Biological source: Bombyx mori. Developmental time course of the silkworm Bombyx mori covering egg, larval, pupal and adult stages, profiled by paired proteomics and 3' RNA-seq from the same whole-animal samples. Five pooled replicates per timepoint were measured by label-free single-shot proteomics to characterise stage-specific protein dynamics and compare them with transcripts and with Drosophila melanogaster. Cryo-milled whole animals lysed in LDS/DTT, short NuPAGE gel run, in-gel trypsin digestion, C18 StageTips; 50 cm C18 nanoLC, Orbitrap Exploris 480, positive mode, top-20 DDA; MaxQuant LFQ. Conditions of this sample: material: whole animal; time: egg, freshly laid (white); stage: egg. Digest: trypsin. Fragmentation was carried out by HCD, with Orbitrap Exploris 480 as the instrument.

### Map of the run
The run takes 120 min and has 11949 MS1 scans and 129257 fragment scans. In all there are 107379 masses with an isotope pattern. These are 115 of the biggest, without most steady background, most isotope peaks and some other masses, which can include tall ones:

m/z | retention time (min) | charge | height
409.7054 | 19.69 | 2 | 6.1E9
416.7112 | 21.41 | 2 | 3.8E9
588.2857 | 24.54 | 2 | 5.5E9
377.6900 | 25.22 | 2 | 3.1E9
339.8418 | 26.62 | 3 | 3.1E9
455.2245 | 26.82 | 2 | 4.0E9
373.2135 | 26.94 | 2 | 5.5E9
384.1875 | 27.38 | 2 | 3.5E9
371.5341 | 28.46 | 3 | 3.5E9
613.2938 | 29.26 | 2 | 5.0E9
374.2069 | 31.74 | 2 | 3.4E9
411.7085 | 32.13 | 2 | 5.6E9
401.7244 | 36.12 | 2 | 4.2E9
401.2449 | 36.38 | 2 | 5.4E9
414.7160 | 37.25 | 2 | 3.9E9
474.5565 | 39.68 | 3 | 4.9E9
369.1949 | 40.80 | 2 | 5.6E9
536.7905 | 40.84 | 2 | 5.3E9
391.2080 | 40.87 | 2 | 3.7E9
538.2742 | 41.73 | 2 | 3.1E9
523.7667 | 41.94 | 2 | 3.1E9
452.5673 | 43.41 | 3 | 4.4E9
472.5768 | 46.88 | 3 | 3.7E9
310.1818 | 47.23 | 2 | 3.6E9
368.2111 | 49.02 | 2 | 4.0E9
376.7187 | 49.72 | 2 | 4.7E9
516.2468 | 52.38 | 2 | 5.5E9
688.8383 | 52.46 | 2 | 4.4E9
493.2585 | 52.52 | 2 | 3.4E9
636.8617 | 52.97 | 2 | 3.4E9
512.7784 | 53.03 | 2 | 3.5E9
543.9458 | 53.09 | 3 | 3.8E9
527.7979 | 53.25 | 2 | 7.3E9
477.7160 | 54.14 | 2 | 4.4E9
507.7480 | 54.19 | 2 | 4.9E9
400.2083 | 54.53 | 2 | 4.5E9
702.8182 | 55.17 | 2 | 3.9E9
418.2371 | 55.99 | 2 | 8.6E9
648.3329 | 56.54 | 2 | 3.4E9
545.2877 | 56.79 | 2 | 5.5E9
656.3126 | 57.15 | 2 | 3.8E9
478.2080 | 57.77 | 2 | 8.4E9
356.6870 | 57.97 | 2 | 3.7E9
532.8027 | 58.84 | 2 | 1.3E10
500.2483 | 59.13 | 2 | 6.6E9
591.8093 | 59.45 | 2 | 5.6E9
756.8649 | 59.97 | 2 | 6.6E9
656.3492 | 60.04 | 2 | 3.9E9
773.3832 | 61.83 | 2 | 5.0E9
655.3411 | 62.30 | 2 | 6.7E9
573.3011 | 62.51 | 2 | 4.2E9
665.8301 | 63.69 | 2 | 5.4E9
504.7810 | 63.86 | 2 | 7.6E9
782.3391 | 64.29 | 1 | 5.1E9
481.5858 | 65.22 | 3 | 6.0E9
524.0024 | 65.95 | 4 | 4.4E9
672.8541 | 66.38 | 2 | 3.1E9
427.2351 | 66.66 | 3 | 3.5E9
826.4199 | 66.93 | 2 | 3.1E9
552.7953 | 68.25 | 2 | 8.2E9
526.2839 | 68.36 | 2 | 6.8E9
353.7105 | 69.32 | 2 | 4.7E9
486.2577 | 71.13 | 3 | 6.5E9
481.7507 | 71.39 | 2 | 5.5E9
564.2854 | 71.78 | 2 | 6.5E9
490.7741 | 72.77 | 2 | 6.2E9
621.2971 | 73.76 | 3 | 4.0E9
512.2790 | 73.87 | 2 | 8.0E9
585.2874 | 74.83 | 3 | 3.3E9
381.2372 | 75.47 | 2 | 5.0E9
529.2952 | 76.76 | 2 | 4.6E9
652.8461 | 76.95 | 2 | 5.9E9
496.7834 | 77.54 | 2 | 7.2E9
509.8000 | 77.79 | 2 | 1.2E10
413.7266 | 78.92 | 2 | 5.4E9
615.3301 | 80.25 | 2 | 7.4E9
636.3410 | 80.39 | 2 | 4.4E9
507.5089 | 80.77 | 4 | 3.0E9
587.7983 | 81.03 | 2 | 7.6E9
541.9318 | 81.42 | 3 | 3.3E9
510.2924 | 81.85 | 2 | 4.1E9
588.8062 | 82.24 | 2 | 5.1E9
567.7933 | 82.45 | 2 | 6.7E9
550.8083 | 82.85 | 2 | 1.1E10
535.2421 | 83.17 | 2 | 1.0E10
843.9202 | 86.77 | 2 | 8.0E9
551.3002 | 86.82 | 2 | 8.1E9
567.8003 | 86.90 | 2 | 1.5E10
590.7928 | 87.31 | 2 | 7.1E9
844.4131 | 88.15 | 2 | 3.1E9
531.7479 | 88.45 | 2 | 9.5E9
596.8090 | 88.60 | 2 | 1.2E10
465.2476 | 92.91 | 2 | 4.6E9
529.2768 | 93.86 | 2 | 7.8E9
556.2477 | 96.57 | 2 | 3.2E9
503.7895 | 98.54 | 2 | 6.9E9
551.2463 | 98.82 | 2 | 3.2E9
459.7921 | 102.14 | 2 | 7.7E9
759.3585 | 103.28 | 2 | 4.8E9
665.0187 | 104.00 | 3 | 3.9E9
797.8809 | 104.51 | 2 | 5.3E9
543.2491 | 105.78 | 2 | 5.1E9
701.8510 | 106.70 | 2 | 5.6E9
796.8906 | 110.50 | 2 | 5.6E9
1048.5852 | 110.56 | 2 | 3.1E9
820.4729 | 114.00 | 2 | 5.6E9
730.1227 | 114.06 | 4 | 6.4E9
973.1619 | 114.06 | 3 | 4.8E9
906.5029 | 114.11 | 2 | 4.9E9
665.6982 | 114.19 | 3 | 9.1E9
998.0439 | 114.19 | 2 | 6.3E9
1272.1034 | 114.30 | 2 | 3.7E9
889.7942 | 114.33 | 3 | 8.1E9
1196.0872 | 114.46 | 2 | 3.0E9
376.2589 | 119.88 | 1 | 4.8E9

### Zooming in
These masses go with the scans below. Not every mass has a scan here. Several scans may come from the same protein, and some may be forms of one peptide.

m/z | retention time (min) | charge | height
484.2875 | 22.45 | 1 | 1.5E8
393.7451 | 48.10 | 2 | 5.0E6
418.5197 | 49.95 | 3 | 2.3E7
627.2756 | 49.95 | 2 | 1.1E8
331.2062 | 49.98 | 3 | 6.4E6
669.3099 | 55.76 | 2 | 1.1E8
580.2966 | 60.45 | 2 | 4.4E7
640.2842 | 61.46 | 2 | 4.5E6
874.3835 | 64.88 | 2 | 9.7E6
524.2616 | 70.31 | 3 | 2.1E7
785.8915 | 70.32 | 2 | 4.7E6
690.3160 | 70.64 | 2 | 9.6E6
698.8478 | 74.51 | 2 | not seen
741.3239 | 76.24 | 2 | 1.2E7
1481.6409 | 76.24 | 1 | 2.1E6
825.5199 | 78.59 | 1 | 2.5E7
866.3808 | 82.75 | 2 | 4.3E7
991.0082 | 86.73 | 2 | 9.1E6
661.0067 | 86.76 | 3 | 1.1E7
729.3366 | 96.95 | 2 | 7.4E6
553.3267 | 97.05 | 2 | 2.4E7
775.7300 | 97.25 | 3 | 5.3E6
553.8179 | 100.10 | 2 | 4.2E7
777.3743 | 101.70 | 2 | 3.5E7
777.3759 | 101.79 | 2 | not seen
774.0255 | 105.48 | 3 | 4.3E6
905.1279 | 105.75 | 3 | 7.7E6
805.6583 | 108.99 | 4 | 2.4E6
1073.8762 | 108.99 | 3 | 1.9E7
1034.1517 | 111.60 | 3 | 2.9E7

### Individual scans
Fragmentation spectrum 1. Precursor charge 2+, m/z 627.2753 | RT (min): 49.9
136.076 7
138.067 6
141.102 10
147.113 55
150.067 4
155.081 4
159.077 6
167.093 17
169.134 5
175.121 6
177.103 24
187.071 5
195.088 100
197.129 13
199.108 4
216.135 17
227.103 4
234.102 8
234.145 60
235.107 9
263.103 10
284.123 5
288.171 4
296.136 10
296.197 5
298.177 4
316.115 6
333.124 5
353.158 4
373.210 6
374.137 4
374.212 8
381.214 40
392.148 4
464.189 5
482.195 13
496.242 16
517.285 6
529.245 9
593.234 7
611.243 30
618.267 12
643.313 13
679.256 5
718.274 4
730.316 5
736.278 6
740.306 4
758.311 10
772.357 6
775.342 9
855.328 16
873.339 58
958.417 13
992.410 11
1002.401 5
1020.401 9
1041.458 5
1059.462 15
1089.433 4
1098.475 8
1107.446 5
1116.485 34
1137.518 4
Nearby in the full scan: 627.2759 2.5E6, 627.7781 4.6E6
Peptide: HGTGEEFDFSK
Estimated confidence: 0.99
Protein: Rab GDP dissociation inhibitor (101738804, A0A8R2ANU0)
Identified fragments: y1 at 147.113 | int GT at 159.077 | a2 at 167.093 | int GE at 187.071 | b2 at 195.088 | y2-H2O at 216.135 | y2 at 234.145 | int FS at 235.107 | int FD at 263.103 | b3 at 296.136 | int GEE at 316.115 | b4 at 353.158 | int EFD-H2O at 374.137 | y3 at 381.214 | int EFD at 392.148 | b5-H2O at 464.189 | y4 at 496.242 | b6-H2O at 593.234 | b6 at 611.243 | prec-H2O^2 at 618.267 | y5 at 643.313 | a7 at 730.316 | b7-H2O at 740.306 | b7 at 758.311 | y6 at 772.357 | b8-H2O at 855.328 | b8 at 873.339 | y8 at 958.417 | a9 at 992.410 | b9-H2O at 1002.401 | b9 at 1020.401 | y9-H2O at 1041.458 | y9 at 1059.462 | b10-H2O at 1089.433 | y10-H2O at 1098.475 | b10 at 1107.446 | y10 at 1116.485

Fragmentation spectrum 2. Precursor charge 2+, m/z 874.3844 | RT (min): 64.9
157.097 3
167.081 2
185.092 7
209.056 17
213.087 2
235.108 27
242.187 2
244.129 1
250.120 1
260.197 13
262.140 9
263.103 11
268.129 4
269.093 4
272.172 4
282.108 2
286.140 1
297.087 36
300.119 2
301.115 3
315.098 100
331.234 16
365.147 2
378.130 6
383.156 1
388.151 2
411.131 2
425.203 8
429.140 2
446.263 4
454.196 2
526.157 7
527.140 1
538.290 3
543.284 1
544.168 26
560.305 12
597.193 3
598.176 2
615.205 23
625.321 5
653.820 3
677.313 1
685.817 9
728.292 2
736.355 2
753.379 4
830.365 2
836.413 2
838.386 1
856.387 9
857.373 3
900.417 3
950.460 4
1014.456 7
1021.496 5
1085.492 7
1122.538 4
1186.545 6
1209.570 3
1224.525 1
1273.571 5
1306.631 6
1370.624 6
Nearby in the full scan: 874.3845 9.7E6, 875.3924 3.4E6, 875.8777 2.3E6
Peptide: DFDPSTANM(ox)QSLYDK
Estimated confidence: 0.90
Protein: Rab GDP dissociation inhibitor (101738804, A0A8R2ANU0)
Identified fragments: a2 at 235.108 | y2-H2O at 244.129 | y2 at 262.140 | b2 at 263.103 | int PST-H2O at 268.129 | int DPS-H2O at 282.108 | int PST at 286.140 | int DPS at 300.119 | b3 at 378.130 | y3 at 425.203 | y4 at 538.290 | y5 at 625.321 | y12-CH4SO^2 at 653.820 | y12^2 at 685.817 | y6-NH3 at 736.355 | y6 at 753.379 | y7-CH4SO at 836.413 | y7 at 900.417 | y8-CH4SO at 950.460 | y8 at 1014.456 | y9-CH4SO at 1021.496 | y9 at 1085.492 | y10-CH4SO at 1122.538 | y10 at 1186.545 | y11-CH4SO at 1209.570 | y11 at 1273.571 | y12-CH4SO at 1306.631 | y12 at 1370.624

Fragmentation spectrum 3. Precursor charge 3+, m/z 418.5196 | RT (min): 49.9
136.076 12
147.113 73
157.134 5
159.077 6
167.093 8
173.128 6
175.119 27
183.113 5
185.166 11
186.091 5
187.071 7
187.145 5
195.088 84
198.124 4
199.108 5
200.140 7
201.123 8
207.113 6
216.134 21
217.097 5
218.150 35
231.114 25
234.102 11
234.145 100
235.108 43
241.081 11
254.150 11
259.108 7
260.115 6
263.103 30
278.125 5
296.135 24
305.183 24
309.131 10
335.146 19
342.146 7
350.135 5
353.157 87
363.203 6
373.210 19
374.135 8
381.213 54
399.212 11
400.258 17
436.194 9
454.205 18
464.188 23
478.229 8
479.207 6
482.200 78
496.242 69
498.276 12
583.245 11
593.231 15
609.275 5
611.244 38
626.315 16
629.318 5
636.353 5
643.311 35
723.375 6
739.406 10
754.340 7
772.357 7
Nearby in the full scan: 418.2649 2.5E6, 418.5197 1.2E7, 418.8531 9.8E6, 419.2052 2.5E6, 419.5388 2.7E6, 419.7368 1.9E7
Same neutral mass as scan 1, in a different charge state and at about the same time. Recurring here: that scan's b4, b6, y1, y2, y3, y4, y5 and y6.
Peptide: HGTGEEFDFSK
Estimated confidence: 0.99
Protein: Rab GDP dissociation inhibitor (101738804, A0A8R2ANU0)
Identified fragments: y1 at 147.113 | int GT at 159.077 | a2 at 167.093 | int GE at 187.071 | b2 at 195.088 | int FS-CO at 207.113 | y2-H2O at 216.134 | int FS-H2O at 217.097 | y2 at 234.145 | int FS at 235.108 | int FD at 263.103 | b3-H2O at 278.125 | b3 at 296.135 | b4-H2O at 335.146 | int DFS at 350.135 | b4 at 353.157 | y3-H2O at 363.203 | y3 at 381.213 | a5 at 454.205 | b5-H2O at 464.188 | y4-H2O at 478.229 | b5 at 482.200 | y4 at 496.242 | a6 at 583.245 | b6-H2O at 593.231 | b6 at 611.244 | y5 at 643.311 | y6-H2O at 754.340 | y6 at 772.357

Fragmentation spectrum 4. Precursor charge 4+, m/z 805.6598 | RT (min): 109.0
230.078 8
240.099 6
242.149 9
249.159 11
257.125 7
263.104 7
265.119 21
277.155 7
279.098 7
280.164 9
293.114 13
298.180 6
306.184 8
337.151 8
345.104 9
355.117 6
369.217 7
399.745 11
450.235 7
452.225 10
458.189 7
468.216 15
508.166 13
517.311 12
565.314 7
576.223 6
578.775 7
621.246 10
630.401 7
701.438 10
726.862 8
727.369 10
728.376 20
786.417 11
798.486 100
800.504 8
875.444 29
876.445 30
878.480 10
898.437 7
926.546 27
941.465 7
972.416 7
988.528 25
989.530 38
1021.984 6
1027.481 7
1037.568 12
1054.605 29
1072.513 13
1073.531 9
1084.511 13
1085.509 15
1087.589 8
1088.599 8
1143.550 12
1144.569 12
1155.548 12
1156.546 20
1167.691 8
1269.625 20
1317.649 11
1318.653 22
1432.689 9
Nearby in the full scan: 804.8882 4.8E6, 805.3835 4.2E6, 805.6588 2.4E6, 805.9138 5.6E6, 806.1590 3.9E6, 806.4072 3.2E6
Peptide: NTQDFTGHALALYLDDNYLQQPAIQTIR
Estimated confidence: 0.90
Protein: Rab GDP dissociation inhibitor (101738804, A0A8R2ANU0)
Identified fragments: int DDN at 345.104 | y7^2 at 399.745 | int LDDN at 458.189 | int DDNY at 508.166 | y4 at 517.311 | b11^2 at 578.775 | y5 at 630.401 | y6 at 701.438 | y7 at 798.486 | y8 at 926.546 | b9 at 972.416 | y9-NH3 at 1037.568 | y9 at 1054.605 | b10 at 1085.509 | b11 at 1156.546 | y10 at 1167.691 | b12 at 1269.625 | b13 at 1432.689

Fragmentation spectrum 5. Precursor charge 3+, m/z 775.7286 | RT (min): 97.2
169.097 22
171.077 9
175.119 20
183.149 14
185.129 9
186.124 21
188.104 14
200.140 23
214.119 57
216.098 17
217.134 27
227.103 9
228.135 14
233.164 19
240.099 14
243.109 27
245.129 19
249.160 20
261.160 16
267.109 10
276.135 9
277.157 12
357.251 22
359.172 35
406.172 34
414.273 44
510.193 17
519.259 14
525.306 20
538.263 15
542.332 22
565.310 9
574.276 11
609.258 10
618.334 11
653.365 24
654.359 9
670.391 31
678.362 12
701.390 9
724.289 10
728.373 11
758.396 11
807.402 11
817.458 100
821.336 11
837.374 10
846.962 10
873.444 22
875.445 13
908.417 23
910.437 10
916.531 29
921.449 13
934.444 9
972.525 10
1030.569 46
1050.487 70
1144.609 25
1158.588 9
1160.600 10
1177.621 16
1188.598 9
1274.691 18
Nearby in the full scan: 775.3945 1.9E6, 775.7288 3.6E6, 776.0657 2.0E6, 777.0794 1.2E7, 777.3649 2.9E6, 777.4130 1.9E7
Peptide: AAALDVHENEPFNVFQQGPLK picked at isotope +1
Estimated confidence: 0.99
Protein: C-terminal-binding protein (A0A8R2C6E3)
Identified fragments: int AL at 185.129 | a3 at 186.124 | b3 at 214.119 | int PF-CO at 217.134 | int EP at 227.103 | int PF at 245.129 | int HE at 267.109 | int FQ at 276.135 | y3 at 357.251 | int PFN at 359.172 | y4 at 414.273 | int HENE at 510.193 | y5-NH3 at 525.306 | y5 at 542.332 | b11^2 at 574.276 | y6-NH3 at 653.365 | y6 at 670.391 | b7 at 678.362 | b8 at 807.402 | y7 at 817.458 | y8 at 916.531 | b9 at 921.449 | y9 at 1030.569 | b10 at 1050.487 | y11 at 1274.691

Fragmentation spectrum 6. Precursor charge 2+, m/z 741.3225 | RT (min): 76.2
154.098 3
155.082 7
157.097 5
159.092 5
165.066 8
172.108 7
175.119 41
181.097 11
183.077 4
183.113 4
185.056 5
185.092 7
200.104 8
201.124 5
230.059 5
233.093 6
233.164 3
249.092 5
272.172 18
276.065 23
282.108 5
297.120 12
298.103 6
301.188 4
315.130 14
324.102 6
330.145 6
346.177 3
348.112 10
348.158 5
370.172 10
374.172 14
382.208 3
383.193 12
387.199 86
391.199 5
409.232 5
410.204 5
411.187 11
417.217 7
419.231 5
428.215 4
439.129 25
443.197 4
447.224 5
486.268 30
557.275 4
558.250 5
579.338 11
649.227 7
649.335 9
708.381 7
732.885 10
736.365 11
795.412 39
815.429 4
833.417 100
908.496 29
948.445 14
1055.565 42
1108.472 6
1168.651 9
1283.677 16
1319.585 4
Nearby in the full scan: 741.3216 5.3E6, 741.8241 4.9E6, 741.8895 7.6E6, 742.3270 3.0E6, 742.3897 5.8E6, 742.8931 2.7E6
Peptide: (pyro)-QVYC(cam)DPSYVPDR
Estimated confidence: 0.99
Protein: Rab GDP dissociation inhibitor (101738804, A0A8R2ANU0)
Identified fragments: int PS-CO at 157.097 | y1 at 175.119 | a2 at 183.113 | int PS at 185.092 | int C(cam)D at 276.065 | int YC(cam) at 324.102 | int PSY-H2O at 330.145 | a3 at 346.177 | int PSY at 348.158 | y3-NH3 at 370.172 | b3 at 374.172 | y3 at 387.199 | y7^2 at 417.217 | int YC(cam)D at 439.129 | int PSYV at 447.224 | y4 at 486.268 | b5 at 649.227 | y5 at 649.335 | y6 at 736.365 | y7 at 833.417 | y8 at 948.445 | y9 at 1108.472
Probably mixed in: QADIFISEGLHPR, 2+, precursor 741.89. Ions: b2 at 200.104 | y2 at 272.172 | b3 at 315.130 | y3 at 409.232 | b4 at 428.215 | y5 at 579.338 | y6 at 708.381 | y7 at 795.412 | y8 at 908.496 | y9 at 1055.565 | y10 at 1168.651 | y11 at 1283.677

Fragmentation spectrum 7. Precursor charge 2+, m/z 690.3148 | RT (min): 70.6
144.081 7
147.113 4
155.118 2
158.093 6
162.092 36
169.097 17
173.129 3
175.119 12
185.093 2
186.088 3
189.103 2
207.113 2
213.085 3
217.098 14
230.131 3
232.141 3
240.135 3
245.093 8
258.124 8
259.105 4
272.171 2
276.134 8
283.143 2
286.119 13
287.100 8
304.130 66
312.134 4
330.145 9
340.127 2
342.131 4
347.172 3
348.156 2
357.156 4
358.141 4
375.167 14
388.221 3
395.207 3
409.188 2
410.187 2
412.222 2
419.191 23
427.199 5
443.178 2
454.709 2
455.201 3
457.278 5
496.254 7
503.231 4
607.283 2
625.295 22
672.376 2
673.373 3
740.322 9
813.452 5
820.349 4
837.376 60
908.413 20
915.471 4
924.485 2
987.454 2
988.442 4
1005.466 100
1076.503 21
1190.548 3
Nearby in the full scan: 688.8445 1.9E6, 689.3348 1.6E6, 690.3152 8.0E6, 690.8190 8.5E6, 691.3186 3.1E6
Peptide: (ac)-FNAPAPDETYGR
Estimated confidence: 0.75
Protein: Rab GDP dissociation inhibitor (101738804, A0A8R2ANU0), if the peptide is right
Identified fragments: y1-NH3 at 158.093 | a1 at 162.092 | int AP at 169.097 | y1 at 175.119 | int NA at 186.088 | y2 at 232.141 | int APA at 240.135 | a2 at 276.134 | int NAP at 283.143 | b2-H2O at 286.119 | b2-NH3 at 287.100 | b2 at 304.130 | int PDE at 342.131 | a3 at 347.172 | b3-H2O at 357.156 | b3-NH3 at 358.141 | b3 at 375.167 | y3 at 395.207 | y7-H2O^2 at 410.187 | y7^2 at 419.191 | int PDET at 443.178 | y8^2 at 454.709 | y4 at 496.254 | y5-H2O at 607.283 | y5 at 625.295 | y6 at 740.322 | y7-NH3 at 820.349 | y7 at 837.376 | y8 at 908.413 | y9-H2O at 987.454 | y9-NH3 at 988.442 | y9 at 1005.466 | y10 at 1076.503 | y11 at 1190.548

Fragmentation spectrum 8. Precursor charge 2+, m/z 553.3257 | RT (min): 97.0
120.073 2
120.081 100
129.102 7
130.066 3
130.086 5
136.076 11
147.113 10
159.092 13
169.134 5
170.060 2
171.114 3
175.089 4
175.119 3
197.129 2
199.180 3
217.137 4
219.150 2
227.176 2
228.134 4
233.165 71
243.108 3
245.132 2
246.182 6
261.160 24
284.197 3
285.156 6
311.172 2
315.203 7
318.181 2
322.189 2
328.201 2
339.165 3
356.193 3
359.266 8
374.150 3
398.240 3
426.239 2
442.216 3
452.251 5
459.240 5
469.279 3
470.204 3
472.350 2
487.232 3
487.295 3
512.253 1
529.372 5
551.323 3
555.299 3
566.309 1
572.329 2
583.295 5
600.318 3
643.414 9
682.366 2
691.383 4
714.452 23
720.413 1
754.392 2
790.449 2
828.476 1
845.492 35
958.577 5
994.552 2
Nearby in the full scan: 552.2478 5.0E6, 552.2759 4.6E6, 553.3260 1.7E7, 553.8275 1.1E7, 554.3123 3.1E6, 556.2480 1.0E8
Peptide: FLMANGLLVK
Estimated confidence: 0.99
Protein: Rab GDP dissociation inhibitor (101738804, A0A8R2ANU0)
Identified fragments: F immonium at 120.081 | y1-H2O at 129.102 | y1-NH3 at 130.086 | y1 at 147.113 | int GL at 171.114 | int LL-CO at 199.180 | int LM-CO at 217.137 | int LL at 227.176 | a2 at 233.165 | int ANG at 243.108 | int LM at 245.132 | y2 at 246.182 | b2 at 261.160 | int GLL at 284.197 | int NGL at 285.156 | int ANGL at 356.193 | y3 at 359.266 | int MANG at 374.150 | int NGLL at 398.240 | y4 at 472.350 | y5 at 529.372 | y6 at 643.414 | y7 at 714.452 | y8 at 845.492 | y9 at 958.577

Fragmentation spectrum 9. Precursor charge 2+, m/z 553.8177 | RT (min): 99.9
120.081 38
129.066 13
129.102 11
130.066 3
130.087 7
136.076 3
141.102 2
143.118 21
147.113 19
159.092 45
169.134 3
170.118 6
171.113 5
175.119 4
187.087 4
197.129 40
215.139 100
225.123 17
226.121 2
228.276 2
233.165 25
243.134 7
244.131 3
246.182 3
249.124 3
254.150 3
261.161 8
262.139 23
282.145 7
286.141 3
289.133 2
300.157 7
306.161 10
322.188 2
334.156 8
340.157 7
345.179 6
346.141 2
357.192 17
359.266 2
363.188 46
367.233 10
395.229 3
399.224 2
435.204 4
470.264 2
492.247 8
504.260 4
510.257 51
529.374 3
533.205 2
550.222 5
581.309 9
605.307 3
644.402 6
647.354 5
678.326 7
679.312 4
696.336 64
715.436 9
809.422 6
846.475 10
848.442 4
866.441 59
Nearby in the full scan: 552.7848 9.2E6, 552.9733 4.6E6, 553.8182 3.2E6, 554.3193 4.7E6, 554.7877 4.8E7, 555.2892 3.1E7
Against scan 8, this peptide measures about 0.98 Da heavier. Shared peaks include that scan's b2, y1, y2, y3 and y5. Shifted by that mass: that scan's y6 to 644.402, y7 to 715.436, y8 to 846.475.
Peptide: FLMAN(deam)GLLVK
Estimated confidence: 0.90
Protein: Rab GDP dissociation inhibitor (101738804, A0A8R2ANU0)
Identified fragments: F immonium at 120.081 | y1-H2O at 129.102 | y1-NH3 at 130.087 | y1 at 147.113 | a2 at 233.165 | y2 at 246.182 | b2 at 261.161 | y3 at 359.266 | y5 at 529.374 | y6 at 644.402 | y7 at 715.436 | y8 at 846.475

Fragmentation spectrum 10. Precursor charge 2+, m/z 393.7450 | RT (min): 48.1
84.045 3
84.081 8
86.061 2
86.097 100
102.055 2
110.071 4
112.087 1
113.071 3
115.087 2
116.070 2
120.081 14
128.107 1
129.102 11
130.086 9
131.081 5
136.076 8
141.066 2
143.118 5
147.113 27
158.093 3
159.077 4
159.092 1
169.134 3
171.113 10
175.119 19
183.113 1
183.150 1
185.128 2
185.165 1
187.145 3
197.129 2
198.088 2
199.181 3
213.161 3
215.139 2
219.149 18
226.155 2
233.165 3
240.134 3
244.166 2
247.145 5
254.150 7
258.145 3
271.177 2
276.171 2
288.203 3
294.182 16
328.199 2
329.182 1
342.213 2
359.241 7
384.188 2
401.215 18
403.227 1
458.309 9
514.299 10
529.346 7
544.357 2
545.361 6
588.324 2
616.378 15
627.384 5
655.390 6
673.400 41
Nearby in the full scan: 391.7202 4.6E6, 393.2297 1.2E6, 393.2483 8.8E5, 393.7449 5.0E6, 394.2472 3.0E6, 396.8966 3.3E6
Peptide: IGSAVALR
Estimated confidence: 0.99
Protein: C-terminal-binding protein (A0A8R2C6E3)
Identified fragments: L/I immonium at 86.097 | R-NH3 immonium at 112.087 | int SA-CO at 131.081 | int SA-H2O at 141.066 | a2 at 143.118 | y1-NH3 at 158.093 | int SA at 159.077 | b2 at 171.113 | y1 at 175.119 | int AL at 185.128 | b3-H2O at 240.134 | b3 at 258.145 | y2-NH3 at 271.177 | y2 at 288.203 | y7-H2O^2 at 328.199 | b4 at 329.182 | y3-NH3 at 342.213 | y3 at 359.241 | y4 at 458.309 | y5 at 529.346 | y6 at 616.378 | y7-H2O at 655.390 | y7 at 673.400

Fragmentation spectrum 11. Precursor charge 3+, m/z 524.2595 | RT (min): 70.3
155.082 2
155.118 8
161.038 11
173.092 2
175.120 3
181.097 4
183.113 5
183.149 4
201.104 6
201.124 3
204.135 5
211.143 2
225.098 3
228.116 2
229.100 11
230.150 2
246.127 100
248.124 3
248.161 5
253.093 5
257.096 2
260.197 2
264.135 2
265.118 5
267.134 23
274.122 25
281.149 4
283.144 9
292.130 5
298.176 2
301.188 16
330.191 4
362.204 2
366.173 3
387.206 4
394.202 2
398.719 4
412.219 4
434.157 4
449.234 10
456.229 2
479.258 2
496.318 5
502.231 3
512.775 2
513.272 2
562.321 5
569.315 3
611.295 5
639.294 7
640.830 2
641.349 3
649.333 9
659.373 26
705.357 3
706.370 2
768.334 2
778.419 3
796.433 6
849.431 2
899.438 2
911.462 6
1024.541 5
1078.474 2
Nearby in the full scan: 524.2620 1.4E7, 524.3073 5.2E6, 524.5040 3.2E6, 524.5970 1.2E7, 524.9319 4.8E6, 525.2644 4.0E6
Peptide: C(cam)IC(cam)LLDHPISNTK
Estimated confidence: 0.90
Protein: Rab GDP dissociation inhibitor (101738804, A0A8R2ANU0)
Identified fragments: y3-NH3^2 at 173.092 | int IS-H2O at 183.113 | int PI-CO at 183.149 | int IS at 201.124 | int PI at 211.143 | int DH-CO at 225.098 | y2-H2O at 230.150 | a2 at 246.127 | y2 at 248.161 | int DH at 253.093 | b2 at 274.122 | int PIS at 298.176 | y6^2 at 330.191 | y3 at 362.204 | int IC(cam)L at 387.206 | y7^2 at 398.719 | int PISN at 412.219 | b3 at 434.157 | y4 at 449.234 | y8^2 at 456.229 | int LLDH at 479.258 | int C(cam)LLD at 502.231 | y9^2 at 512.775 | y9^2 M+1 at 513.272 | y5 at 562.321 | y10^2 at 569.315 | y11^2 at 649.333 | y6 at 659.373 | y7-H2O at 778.419 | y7 at 796.433 | y8 at 911.462 | y9 at 1024.541

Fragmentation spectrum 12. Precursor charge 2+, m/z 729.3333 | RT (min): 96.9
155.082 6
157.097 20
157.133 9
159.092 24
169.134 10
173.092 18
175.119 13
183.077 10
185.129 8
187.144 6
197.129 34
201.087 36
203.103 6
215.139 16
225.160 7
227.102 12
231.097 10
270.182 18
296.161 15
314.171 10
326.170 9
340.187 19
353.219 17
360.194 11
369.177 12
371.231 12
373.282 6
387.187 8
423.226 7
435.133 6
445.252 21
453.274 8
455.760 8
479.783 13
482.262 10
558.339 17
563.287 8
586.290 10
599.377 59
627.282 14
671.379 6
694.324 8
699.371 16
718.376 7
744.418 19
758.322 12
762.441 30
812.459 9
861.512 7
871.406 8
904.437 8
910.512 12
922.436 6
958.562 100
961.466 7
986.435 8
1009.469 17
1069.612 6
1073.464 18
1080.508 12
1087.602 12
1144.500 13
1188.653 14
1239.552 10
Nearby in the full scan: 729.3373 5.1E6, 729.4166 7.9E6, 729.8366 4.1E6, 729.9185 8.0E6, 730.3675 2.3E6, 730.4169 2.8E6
Peptide: EALASDLMGM(ox)FEK
Estimated confidence: 0.98
Protein: Rab GDP dissociation inhibitor (101738804, A0A8R2ANU0)
Identified fragments: a2 at 173.092 | b2-H2O at 183.077 | b2 at 201.087 | b3-H2O at 296.161 | b3 at 314.171 | y3 at 423.226 | y5-CH4SO at 563.287 | y5 at 627.282 | y6-CH4SO at 694.324 | y6 at 758.322 | y7 at 871.406 | y8-CH4SO at 922.436 | y8 at 986.435 | y9-CH4SO at 1009.469 | y9 at 1073.464 | y10-CH4SO at 1080.508 | y10 at 1144.500
Probably mixed in: GVLTEPVYPEIIK, 2+, precursor 729.42. Ions: b2 at 157.097 | b3 at 270.182 | b4 at 371.231 | y3 at 373.282 | y5 at 599.377 | y6 at 762.441 | y7 at 861.512 | y8 at 958.562 | y9 at 1087.602 | y10 at 1188.653

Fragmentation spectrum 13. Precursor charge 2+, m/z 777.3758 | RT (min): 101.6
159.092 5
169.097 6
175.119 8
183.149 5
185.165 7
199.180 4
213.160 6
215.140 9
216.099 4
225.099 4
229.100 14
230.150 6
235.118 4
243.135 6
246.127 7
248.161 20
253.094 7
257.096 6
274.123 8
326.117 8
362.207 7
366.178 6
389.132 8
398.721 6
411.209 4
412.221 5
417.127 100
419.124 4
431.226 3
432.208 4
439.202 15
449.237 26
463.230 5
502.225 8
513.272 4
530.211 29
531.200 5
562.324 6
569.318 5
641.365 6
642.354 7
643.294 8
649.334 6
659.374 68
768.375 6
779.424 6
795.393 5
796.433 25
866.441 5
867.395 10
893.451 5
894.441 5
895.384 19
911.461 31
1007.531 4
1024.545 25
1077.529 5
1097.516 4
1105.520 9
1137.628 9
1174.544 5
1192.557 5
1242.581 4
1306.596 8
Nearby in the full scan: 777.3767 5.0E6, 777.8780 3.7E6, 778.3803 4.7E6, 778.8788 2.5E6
Peptide: no reliable match

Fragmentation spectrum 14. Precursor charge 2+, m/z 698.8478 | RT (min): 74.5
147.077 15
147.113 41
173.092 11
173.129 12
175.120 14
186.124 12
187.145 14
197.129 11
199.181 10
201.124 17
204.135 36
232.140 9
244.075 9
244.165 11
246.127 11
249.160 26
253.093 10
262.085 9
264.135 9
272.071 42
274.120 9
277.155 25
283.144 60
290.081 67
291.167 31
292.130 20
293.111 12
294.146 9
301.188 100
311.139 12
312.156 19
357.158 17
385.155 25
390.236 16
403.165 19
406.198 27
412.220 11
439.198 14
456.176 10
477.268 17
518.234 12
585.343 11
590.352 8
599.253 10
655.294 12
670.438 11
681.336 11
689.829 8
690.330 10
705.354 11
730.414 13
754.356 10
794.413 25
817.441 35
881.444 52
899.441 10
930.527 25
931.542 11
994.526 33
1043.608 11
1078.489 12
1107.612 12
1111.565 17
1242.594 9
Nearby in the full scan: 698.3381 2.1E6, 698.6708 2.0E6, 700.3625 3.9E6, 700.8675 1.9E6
Peptide: EC(cam)ILSGM(ox)LSVSGK
Estimated confidence: 0.99
Protein: Rab GDP dissociation inhibitor (101738804, A0A8R2ANU0)
Identified fragments: y1 at 147.113 | y2-H2O at 186.124 | y2 at 204.135 | a2 at 262.085 | b2-H2O at 272.071 | b2 at 290.081 | y3 at 291.167 | b3-H2O at 385.155 | y4 at 390.236 | b3 at 403.165 | y5 at 477.268 | y6 at 590.352 | prec-NH3^2 at 690.330 | y8-CH4SO at 730.414 | y8 at 794.413 | y9-CH4SO at 817.441 | y9 at 881.444 | y10-CH4SO at 930.527 | y10 at 994.526 | y11-CH4SO at 1043.608 | y11 at 1107.612
Probably mixed in: FYQYIHDQVGHGAFEPGK, 3+, precursor 698.34. Ions: y3 at 301.188 | b2 at 311.139 | b3 at 439.198 | y7 at 705.354 | y9 at 899.441

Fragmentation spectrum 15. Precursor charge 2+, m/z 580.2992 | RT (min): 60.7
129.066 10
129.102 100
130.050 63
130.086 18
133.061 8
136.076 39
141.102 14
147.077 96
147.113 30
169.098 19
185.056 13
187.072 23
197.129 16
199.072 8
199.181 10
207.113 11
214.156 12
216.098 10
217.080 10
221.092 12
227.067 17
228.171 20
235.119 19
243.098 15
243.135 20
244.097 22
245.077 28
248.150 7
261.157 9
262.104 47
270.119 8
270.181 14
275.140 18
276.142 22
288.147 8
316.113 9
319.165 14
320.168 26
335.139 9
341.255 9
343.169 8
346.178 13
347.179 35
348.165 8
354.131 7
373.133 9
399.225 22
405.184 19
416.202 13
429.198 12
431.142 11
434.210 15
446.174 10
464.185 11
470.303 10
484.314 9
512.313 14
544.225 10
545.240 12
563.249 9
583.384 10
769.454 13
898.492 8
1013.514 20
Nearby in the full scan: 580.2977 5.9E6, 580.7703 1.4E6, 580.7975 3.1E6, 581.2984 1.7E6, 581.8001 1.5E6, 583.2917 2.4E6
Peptide: VKLELGEEDQ
Estimated confidence: 0.90
Protein: Rab GDP dissociation inhibitor (101738804, A0A8R2ANU0)
Identified fragments: y1-H2O at 129.066 | y1-NH3 at 130.050 | y1 at 147.077 | b2 at 228.171 | y2-H2O at 244.097 | y2-NH3 at 245.077 | y2 at 262.104 | int GEE at 316.113 | b3 at 341.255 | y3-H2O at 373.133 | int ELGE at 429.198 | int GEED at 431.142 | b4 at 470.303 | int KLEL at 484.314 | b5 at 583.384 | b7 at 769.454 | b8 at 898.492 | b9 at 1013.514

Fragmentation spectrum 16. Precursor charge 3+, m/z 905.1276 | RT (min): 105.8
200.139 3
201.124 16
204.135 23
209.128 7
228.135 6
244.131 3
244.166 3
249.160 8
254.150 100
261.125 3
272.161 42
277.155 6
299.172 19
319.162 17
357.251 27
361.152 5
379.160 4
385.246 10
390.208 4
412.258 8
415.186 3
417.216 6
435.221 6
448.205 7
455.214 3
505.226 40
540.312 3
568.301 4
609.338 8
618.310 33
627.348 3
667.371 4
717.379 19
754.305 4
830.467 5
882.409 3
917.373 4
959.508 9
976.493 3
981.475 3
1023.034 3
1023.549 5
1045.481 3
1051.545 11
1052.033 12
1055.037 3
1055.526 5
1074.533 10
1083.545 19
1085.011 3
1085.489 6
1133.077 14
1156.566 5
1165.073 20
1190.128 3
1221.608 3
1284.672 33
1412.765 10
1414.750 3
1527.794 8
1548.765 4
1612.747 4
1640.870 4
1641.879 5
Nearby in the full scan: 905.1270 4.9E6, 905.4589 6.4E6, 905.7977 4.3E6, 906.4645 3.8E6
Peptide: LSAIYGGTYM(ox)LDKPIDEIVLGEDGK
Estimated confidence: 0.99
Protein: Rab GDP dissociation inhibitor (101738804, A0A8R2ANU0)
Identified fragments: b2 at 201.124 | y2 at 204.135 | int DK at 244.131 | a3 at 244.166 | int IY-CO at 249.160 | b3-H2O at 254.150 | int M(ox)L at 261.125 | b3 at 272.161 | int IY at 277.155 | y3 at 319.162 | a4 at 357.251 | int YGGT at 379.160 | b4 at 385.246 | int LGED at 415.186 | int SAIY at 435.221 | y4 at 448.205 | int PIDE at 455.214 | y5 at 505.226 | int PIDEI at 568.301 | y6 at 618.310 | int PIDEIV at 667.371 | y7 at 717.379 | y8 at 830.467 | y9 at 959.508 | y19-CH4SO^2 at 1023.034 | y20-CH4SO^2 at 1051.545 | y19^2 at 1055.037 | y10 at 1074.533 | y20^2 at 1083.545 | y21-CH4SO^2 at 1133.077 | y21-NH3^2 at 1156.566 | y21^2 at 1165.073 | y22^2 at 1221.608 | y12 at 1284.672 | y13 at 1412.765 | y14 at 1527.794 | y15 at 1640.870 | y15 M+1 at 1641.879

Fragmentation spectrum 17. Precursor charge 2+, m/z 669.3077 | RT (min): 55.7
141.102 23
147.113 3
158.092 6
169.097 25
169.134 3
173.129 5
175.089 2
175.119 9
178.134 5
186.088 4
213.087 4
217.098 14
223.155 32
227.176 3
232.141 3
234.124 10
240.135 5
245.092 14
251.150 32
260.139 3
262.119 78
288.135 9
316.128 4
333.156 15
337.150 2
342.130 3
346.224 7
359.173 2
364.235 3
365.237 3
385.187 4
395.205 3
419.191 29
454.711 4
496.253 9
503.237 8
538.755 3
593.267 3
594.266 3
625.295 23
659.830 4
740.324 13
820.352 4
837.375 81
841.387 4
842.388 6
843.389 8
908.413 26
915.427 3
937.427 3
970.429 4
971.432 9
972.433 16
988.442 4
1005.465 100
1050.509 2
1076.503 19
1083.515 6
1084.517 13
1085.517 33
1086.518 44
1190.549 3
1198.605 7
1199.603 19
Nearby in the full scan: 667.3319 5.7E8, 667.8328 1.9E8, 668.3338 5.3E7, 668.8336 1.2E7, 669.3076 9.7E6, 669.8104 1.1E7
Peptide: FNAPAPDETYGR
Estimated confidence: 0.99
Protein: Rab GDP dissociation inhibitor (101738804, A0A8R2ANU0)
Identified fragments: int AP-CO at 141.102 | y1-NH3 at 158.092 | int AP at 169.097 | y1 at 175.119 | int NA at 186.088 | int PD at 213.087 | y2 at 232.141 | a2 at 234.124 | int APA at 240.135 | b2-NH3 at 245.092 | b2 at 262.119 | b3-NH3 at 316.128 | b3 at 333.156 | int PDE at 342.130 | y3 at 395.205 | y7^2 at 419.191 | y8^2 at 454.711 | y4 at 496.253 | y9^2 at 503.237 | y10^2 at 538.755 | y5 at 625.295 | y6 at 740.324 | y7-NH3 at 820.352 | y7 at 837.375 | y8 at 908.413 | y9-NH3 at 988.442 | y9 at 1005.465 | y10 at 1076.503 | y11 at 1190.549

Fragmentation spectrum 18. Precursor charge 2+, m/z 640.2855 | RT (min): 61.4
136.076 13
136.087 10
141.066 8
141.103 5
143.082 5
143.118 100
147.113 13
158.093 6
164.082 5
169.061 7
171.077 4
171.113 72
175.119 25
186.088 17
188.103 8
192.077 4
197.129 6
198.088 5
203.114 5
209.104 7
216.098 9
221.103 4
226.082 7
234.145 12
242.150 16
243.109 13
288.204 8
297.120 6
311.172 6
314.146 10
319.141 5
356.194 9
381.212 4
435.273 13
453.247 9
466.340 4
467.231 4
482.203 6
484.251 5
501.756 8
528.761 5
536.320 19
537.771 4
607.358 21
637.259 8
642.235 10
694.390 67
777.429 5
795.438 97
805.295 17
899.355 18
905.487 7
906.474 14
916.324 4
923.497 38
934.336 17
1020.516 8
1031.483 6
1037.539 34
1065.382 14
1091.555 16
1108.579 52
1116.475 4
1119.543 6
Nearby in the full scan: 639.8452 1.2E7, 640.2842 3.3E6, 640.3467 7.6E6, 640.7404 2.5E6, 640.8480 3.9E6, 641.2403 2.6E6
Peptide: (+26)-HGTGEEFDFSK
Estimated confidence: 0.40
Protein: Rab GDP dissociation inhibitor (101738804, A0A8R2ANU0), if the peptide is right
Identified fragments: a1 at 136.087 | y1 at 147.113 | b1 at 164.082 | b2 at 221.103 | y2 at 234.145 | y3 at 381.212 | b6 at 637.259 | b8 at 899.355

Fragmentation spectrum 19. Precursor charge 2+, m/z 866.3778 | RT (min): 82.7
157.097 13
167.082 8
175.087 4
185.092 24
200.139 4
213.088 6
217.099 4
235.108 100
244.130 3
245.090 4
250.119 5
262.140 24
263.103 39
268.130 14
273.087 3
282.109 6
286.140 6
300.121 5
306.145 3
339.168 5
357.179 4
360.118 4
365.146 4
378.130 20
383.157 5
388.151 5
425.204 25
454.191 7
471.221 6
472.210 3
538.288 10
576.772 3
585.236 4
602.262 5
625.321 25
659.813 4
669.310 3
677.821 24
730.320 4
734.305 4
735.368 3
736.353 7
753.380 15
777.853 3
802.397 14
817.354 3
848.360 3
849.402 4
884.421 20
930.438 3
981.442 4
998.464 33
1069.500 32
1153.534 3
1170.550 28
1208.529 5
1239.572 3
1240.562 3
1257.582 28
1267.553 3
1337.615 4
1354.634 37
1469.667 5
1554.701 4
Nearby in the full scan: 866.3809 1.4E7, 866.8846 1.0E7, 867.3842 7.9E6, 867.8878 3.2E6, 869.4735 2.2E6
Against scan 2, the neutral mass is about 16.01 Da lighter. Shared peaks include scan 2's b2, b3, y2, y3, y4, y5 and y6. Moved by the same mass: that scan's y7 to 884.421, y8 to 998.464, y9 to 1069.500, y10 to 1170.550, y11 to 1257.582.
Peptide: DFDPSTANMQSLYDK
Estimated confidence: 0.99
Protein: Rab GDP dissociation inhibitor (101738804, A0A8R2ANU0)
Identified fragments: int PS-CO at 157.097 | int PS-H2O at 167.082 | int PS at 185.092 | int DP at 213.088 | a2 at 235.108 | y2-H2O at 244.130 | b2-H2O at 245.090 | y2 at 262.140 | b2 at 263.103 | int PST-H2O at 268.130 | int DPS-H2O at 282.109 | int PST at 286.140 | int DPS at 300.121 | int PSTA at 357.179 | b3-H2O at 360.118 | b3 at 378.130 | y3 at 425.204 | int PSTAN at 471.221 | y4 at 538.288 | y10-H2O^2 at 576.772 | int PSTANM at 602.262 | y5 at 625.321 | y12-NH3^2 at 669.310 | y12^2 at 677.821 | b7 at 734.305 | y6-H2O at 735.368 | y6-NH3 at 736.353 | y6 at 753.380 | y7 at 884.421 | y8-NH3 at 981.442 | y8 at 998.464 | y9 at 1069.500 | y10 at 1170.550 | y11-H2O at 1239.572 | y11-NH3 at 1240.562 | y11 at 1257.582 | y12-NH3 at 1337.615 | y12 at 1354.634 | y13 at 1469.667

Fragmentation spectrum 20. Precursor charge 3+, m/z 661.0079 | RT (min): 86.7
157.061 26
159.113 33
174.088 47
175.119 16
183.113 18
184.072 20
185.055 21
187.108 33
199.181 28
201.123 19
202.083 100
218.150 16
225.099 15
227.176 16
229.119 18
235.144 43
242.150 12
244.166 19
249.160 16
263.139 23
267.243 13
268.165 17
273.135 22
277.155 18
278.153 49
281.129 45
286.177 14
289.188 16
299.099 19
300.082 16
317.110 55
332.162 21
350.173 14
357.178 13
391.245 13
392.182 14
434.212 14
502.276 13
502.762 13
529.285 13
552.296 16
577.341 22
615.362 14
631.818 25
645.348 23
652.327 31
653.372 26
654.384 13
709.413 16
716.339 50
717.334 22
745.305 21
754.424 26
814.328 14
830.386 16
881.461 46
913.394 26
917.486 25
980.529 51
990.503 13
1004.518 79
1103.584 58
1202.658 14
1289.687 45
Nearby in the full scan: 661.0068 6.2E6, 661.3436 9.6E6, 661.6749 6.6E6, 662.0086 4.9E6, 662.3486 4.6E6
Peptide: NSDIYVSVVSYTHQVAAK
Estimated confidence: 0.99
Protein: Rab GDP dissociation inhibitor (101738804, A0A8R2ANU0)
Identified fragments: int VS-CO at 159.113 | a2 at 174.088 | b2-H2O at 184.072 | b2-NH3 at 185.055 | int VS at 187.108 | y2-NH3 at 201.123 | b2 at 202.083 | y2 at 218.150 | int DI at 229.119 | int YV-CO at 235.144 | int VAA at 242.150 | int IY-CO at 249.160 | int YV at 263.139 | int VSV-H2O at 268.165 | int IY at 277.155 | int VSV at 286.177 | y3 at 289.188 | b3-H2O at 299.099 | b3-NH3 at 300.082 | b3 at 317.110 | int YVS-H2O at 332.162 | int YVS at 350.173 | int DIY at 392.182 | y9^2 at 502.762 | y10^2 at 552.296 | y12^2 at 645.348 | y6 at 653.372 | y7 at 754.424 | y16-H2O^2 at 881.461 | y8 at 917.486 | y9 at 1004.518 | y10 at 1103.584 | y11 at 1202.658 | y12 at 1289.687

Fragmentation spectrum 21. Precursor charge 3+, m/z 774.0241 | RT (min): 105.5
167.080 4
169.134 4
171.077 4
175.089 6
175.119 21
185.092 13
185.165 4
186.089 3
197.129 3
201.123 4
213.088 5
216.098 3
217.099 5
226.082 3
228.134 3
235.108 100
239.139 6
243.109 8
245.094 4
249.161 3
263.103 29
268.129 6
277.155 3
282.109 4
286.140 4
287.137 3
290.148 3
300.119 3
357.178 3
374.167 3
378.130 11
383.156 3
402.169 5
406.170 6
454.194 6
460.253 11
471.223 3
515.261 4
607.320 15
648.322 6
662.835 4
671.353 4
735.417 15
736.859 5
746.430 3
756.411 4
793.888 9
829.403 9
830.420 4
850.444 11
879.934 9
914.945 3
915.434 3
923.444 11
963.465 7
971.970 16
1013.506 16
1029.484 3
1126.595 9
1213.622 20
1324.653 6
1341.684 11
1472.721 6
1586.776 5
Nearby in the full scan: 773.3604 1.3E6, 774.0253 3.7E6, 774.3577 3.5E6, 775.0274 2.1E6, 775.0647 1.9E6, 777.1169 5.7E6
Compared with scan 19, this peptide measures about 588.31 Da heavier. The peaks in common include that scan's b2 and b3. Moved by the same mass: scan 19's y2 to 850.444 (y7 here), y3 to 1013.506 (y8 here), y4 to 1126.595 (y9 here), y5 to 1213.622 (y10 here), y6 to 1341.684 (y11 here).
Peptide: DFDPSTANMQSLYDKFGLDR
Estimated confidence: 0.99
Protein: Rab GDP dissociation inhibitor (101738804, A0A8R2ANU0)
Identified fragments: int PS-H2O at 167.080 | y1 at 175.119 | int PS at 185.092 | int AN at 186.089 | int SL at 201.123 | int DP at 213.088 | int QS at 216.098 | a2 at 235.108 | b2-H2O at 245.094 | int LY-CO at 249.161 | b2 at 263.103 | int PST-H2O at 268.129 | int LY at 277.155 | int DPS-H2O at 282.109 | int PST at 286.140 | int TAN at 287.137 | y2 at 290.148 | int DPS at 300.119 | int PSTA at 357.178 | int STAN at 374.167 | b3 at 378.130 | y4 at 460.253 | int PSTAN at 471.223 | y5 at 607.320 | y11-NH3^2 at 662.835 | y6 at 735.417 | y12^2 at 736.859 | y13^2 at 793.888 | y14^2 at 829.403 | y7 at 850.444 | y15^2 at 879.934 | y16^2 at 923.444 | y17-NH3^2 at 963.465 | y17^2 at 971.970 | y8 at 1013.506 | y18^2 at 1029.484 | y9 at 1126.595 | y10 at 1213.622 | y11-NH3 at 1324.653 | y11 at 1341.684 | y12 at 1472.721 | y13 at 1586.776

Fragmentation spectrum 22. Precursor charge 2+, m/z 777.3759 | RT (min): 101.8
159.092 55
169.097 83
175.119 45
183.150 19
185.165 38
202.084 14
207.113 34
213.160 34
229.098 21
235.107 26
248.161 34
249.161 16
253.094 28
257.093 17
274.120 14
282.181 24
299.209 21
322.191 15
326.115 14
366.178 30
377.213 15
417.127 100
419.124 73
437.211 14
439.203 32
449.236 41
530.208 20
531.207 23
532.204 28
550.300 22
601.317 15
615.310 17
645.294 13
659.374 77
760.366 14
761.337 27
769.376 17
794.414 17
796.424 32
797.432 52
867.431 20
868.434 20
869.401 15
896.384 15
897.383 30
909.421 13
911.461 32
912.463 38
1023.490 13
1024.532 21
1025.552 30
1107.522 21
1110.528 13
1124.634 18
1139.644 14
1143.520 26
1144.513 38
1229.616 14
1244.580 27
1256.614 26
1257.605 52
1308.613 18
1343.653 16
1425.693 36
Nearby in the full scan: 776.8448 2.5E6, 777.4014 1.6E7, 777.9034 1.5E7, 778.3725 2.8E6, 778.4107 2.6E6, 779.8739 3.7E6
Relative to scan 11, the neutral mass is about 17.02 Da lighter. The peaks in common include that scan's y2, y4, y6 and y8. Moved by the same mass: that scan's b3 to 417.127.
Peptide: C(pyrocam)IC(cam)LLDHPISNTK
Estimated confidence: 0.75
Protein: Rab GDP dissociation inhibitor (101738804, A0A8R2ANU0), if the peptide is right
Identified fragments: a2 at 229.098 | y2 at 248.161 | b2 at 257.093 | int LDH at 366.178 | b3 at 417.127 | y4 at 449.236 | b4 at 530.208 | y6 at 659.374 | y8 at 911.461

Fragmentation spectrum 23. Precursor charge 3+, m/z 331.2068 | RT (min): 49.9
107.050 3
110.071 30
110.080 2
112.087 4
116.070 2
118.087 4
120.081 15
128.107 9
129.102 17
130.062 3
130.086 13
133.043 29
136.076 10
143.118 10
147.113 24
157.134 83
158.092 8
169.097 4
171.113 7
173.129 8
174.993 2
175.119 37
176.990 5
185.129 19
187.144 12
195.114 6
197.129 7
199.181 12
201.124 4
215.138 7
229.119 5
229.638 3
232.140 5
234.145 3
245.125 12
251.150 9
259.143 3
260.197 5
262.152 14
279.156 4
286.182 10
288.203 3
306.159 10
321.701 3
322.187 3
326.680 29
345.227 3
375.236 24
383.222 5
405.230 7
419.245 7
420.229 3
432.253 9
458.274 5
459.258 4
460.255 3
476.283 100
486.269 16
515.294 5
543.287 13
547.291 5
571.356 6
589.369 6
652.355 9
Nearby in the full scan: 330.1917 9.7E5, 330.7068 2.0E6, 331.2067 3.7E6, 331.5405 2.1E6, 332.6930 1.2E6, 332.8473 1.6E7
Peptide: LLIHT(-h2o)GVTR
Estimated confidence: 0.90
Protein: Rab GDP dissociation inhibitor (101738804, A0A8R2ANU0)
Identified fragments: H immonium at 110.071 | R-NH3 immonium at 112.087 | y1-NH3 at 158.092 | y1 at 175.119 | a2 at 199.181 | y2-NH3 at 259.143 | y6^2 at 326.680 | y3 at 375.236 | y7^2 at 383.222 | y4 at 432.253 | y5 at 515.294 | y6 at 652.355

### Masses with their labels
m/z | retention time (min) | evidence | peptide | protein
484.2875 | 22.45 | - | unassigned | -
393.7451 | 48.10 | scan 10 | IGSAVALR | C-terminal-binding protein (A0A8R2C6E3)
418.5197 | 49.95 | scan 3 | HGTGEEFDFSK | Rab GDP dissociation inhibitor (A0A8R2ANU0)
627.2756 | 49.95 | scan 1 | HGTGEEFDFSK | Rab GDP dissociation inhibitor (A0A8R2ANU0)
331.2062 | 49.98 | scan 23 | LLIHT(-h2o)GVTR | Rab GDP dissociation inhibitor (A0A8R2ANU0)
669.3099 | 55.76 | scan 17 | FNAPAPDETYGR | Rab GDP dissociation inhibitor (A0A8R2ANU0)
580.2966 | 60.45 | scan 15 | VKLELGEEDQ | Rab GDP dissociation inhibitor (A0A8R2ANU0)
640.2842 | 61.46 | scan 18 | (+26)-HGTGEEFDFSK (only a guess) | Rab GDP dissociation inhibitor (A0A8R2ANU0), if the peptide is right
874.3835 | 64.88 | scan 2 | DFDPSTANM(ox)QSLYDK | Rab GDP dissociation inhibitor (A0A8R2ANU0)
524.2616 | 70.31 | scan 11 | C(cam)IC(cam)LLDHPISNTK | Rab GDP dissociation inhibitor (A0A8R2ANU0)
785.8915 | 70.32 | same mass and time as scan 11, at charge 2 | C(cam)IC(cam)LLDHPISNTK | Rab GDP dissociation inhibitor (A0A8R2ANU0)
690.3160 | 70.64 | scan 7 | (ac)-FNAPAPDETYGR (uncertain) | Rab GDP dissociation inhibitor (A0A8R2ANU0), if the peptide is right
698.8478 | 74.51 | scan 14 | EC(cam)ILSGM(ox)LSVSGK | Rab GDP dissociation inhibitor (A0A8R2ANU0)
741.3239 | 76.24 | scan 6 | (pyro)-QVYC(cam)DPSYVPDR | Rab GDP dissociation inhibitor (A0A8R2ANU0)
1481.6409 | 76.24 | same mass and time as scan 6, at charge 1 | (pyro)-QVYC(cam)DPSYVPDR | Rab GDP dissociation inhibitor (A0A8R2ANU0)
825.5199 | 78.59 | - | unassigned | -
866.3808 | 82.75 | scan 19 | DFDPSTANMQSLYDK | Rab GDP dissociation inhibitor (A0A8R2ANU0)
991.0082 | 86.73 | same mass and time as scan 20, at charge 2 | NSDIYVSVVSYTHQVAAK | Rab GDP dissociation inhibitor (A0A8R2ANU0)
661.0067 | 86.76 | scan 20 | NSDIYVSVVSYTHQVAAK | Rab GDP dissociation inhibitor (A0A8R2ANU0)
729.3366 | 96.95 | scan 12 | EALASDLMGM(ox)FEK | Rab GDP dissociation inhibitor (A0A8R2ANU0)
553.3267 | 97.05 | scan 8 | FLMANGLLVK | Rab GDP dissociation inhibitor (A0A8R2ANU0)
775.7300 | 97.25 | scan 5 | AAALDVHENEPFNVFQQGPLK picked at isotope +1 | C-terminal-binding protein (A0A8R2C6E3)
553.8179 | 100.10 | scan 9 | FLMAN(deam)GLLVK | Rab GDP dissociation inhibitor (A0A8R2ANU0)
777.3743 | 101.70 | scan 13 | unassigned | -
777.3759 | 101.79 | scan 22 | C(pyrocam)IC(cam)LLDHPISNTK (uncertain) | Rab GDP dissociation inhibitor (A0A8R2ANU0), if the peptide is right
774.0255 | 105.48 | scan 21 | DFDPSTANMQSLYDKFGLDR | Rab GDP dissociation inhibitor (A0A8R2ANU0)
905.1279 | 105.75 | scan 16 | LSAIYGGTYM(ox)LDKPIDEIVLGEDGK | Rab GDP dissociation inhibitor (A0A8R2ANU0)
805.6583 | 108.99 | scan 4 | NTQDFTGHALALYLDDNYLQQPAIQTIR | Rab GDP dissociation inhibitor (A0A8R2ANU0)
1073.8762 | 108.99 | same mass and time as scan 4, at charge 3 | NTQDFTGHALALYLDDNYLQQPAIQTIR | Rab GDP dissociation inhibitor (A0A8R2ANU0)
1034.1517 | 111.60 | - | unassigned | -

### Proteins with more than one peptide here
- Scans 1, 2, 3, 4, 6, 8, 9, 11, 12, 14, 15, 16, 17, 19, 20, 21 and 23: 14 peptides of Rab GDP dissociation inhibitor (101738804, A0A8R2ANU0). These scans cover residues 16-28, 56-67, 79-97, 124-136, 159-206, 240-264, 279-290, 300-312, 329-346 and 423-443 of its 443 residues. Scans 7, 18 and 22 may belong here too.
- Scans 5 and 10: 2 peptides of C-terminal-binding protein (A0A8R2C6E3). These scans cover residues 186-193 and 287-307 of its 455 residues.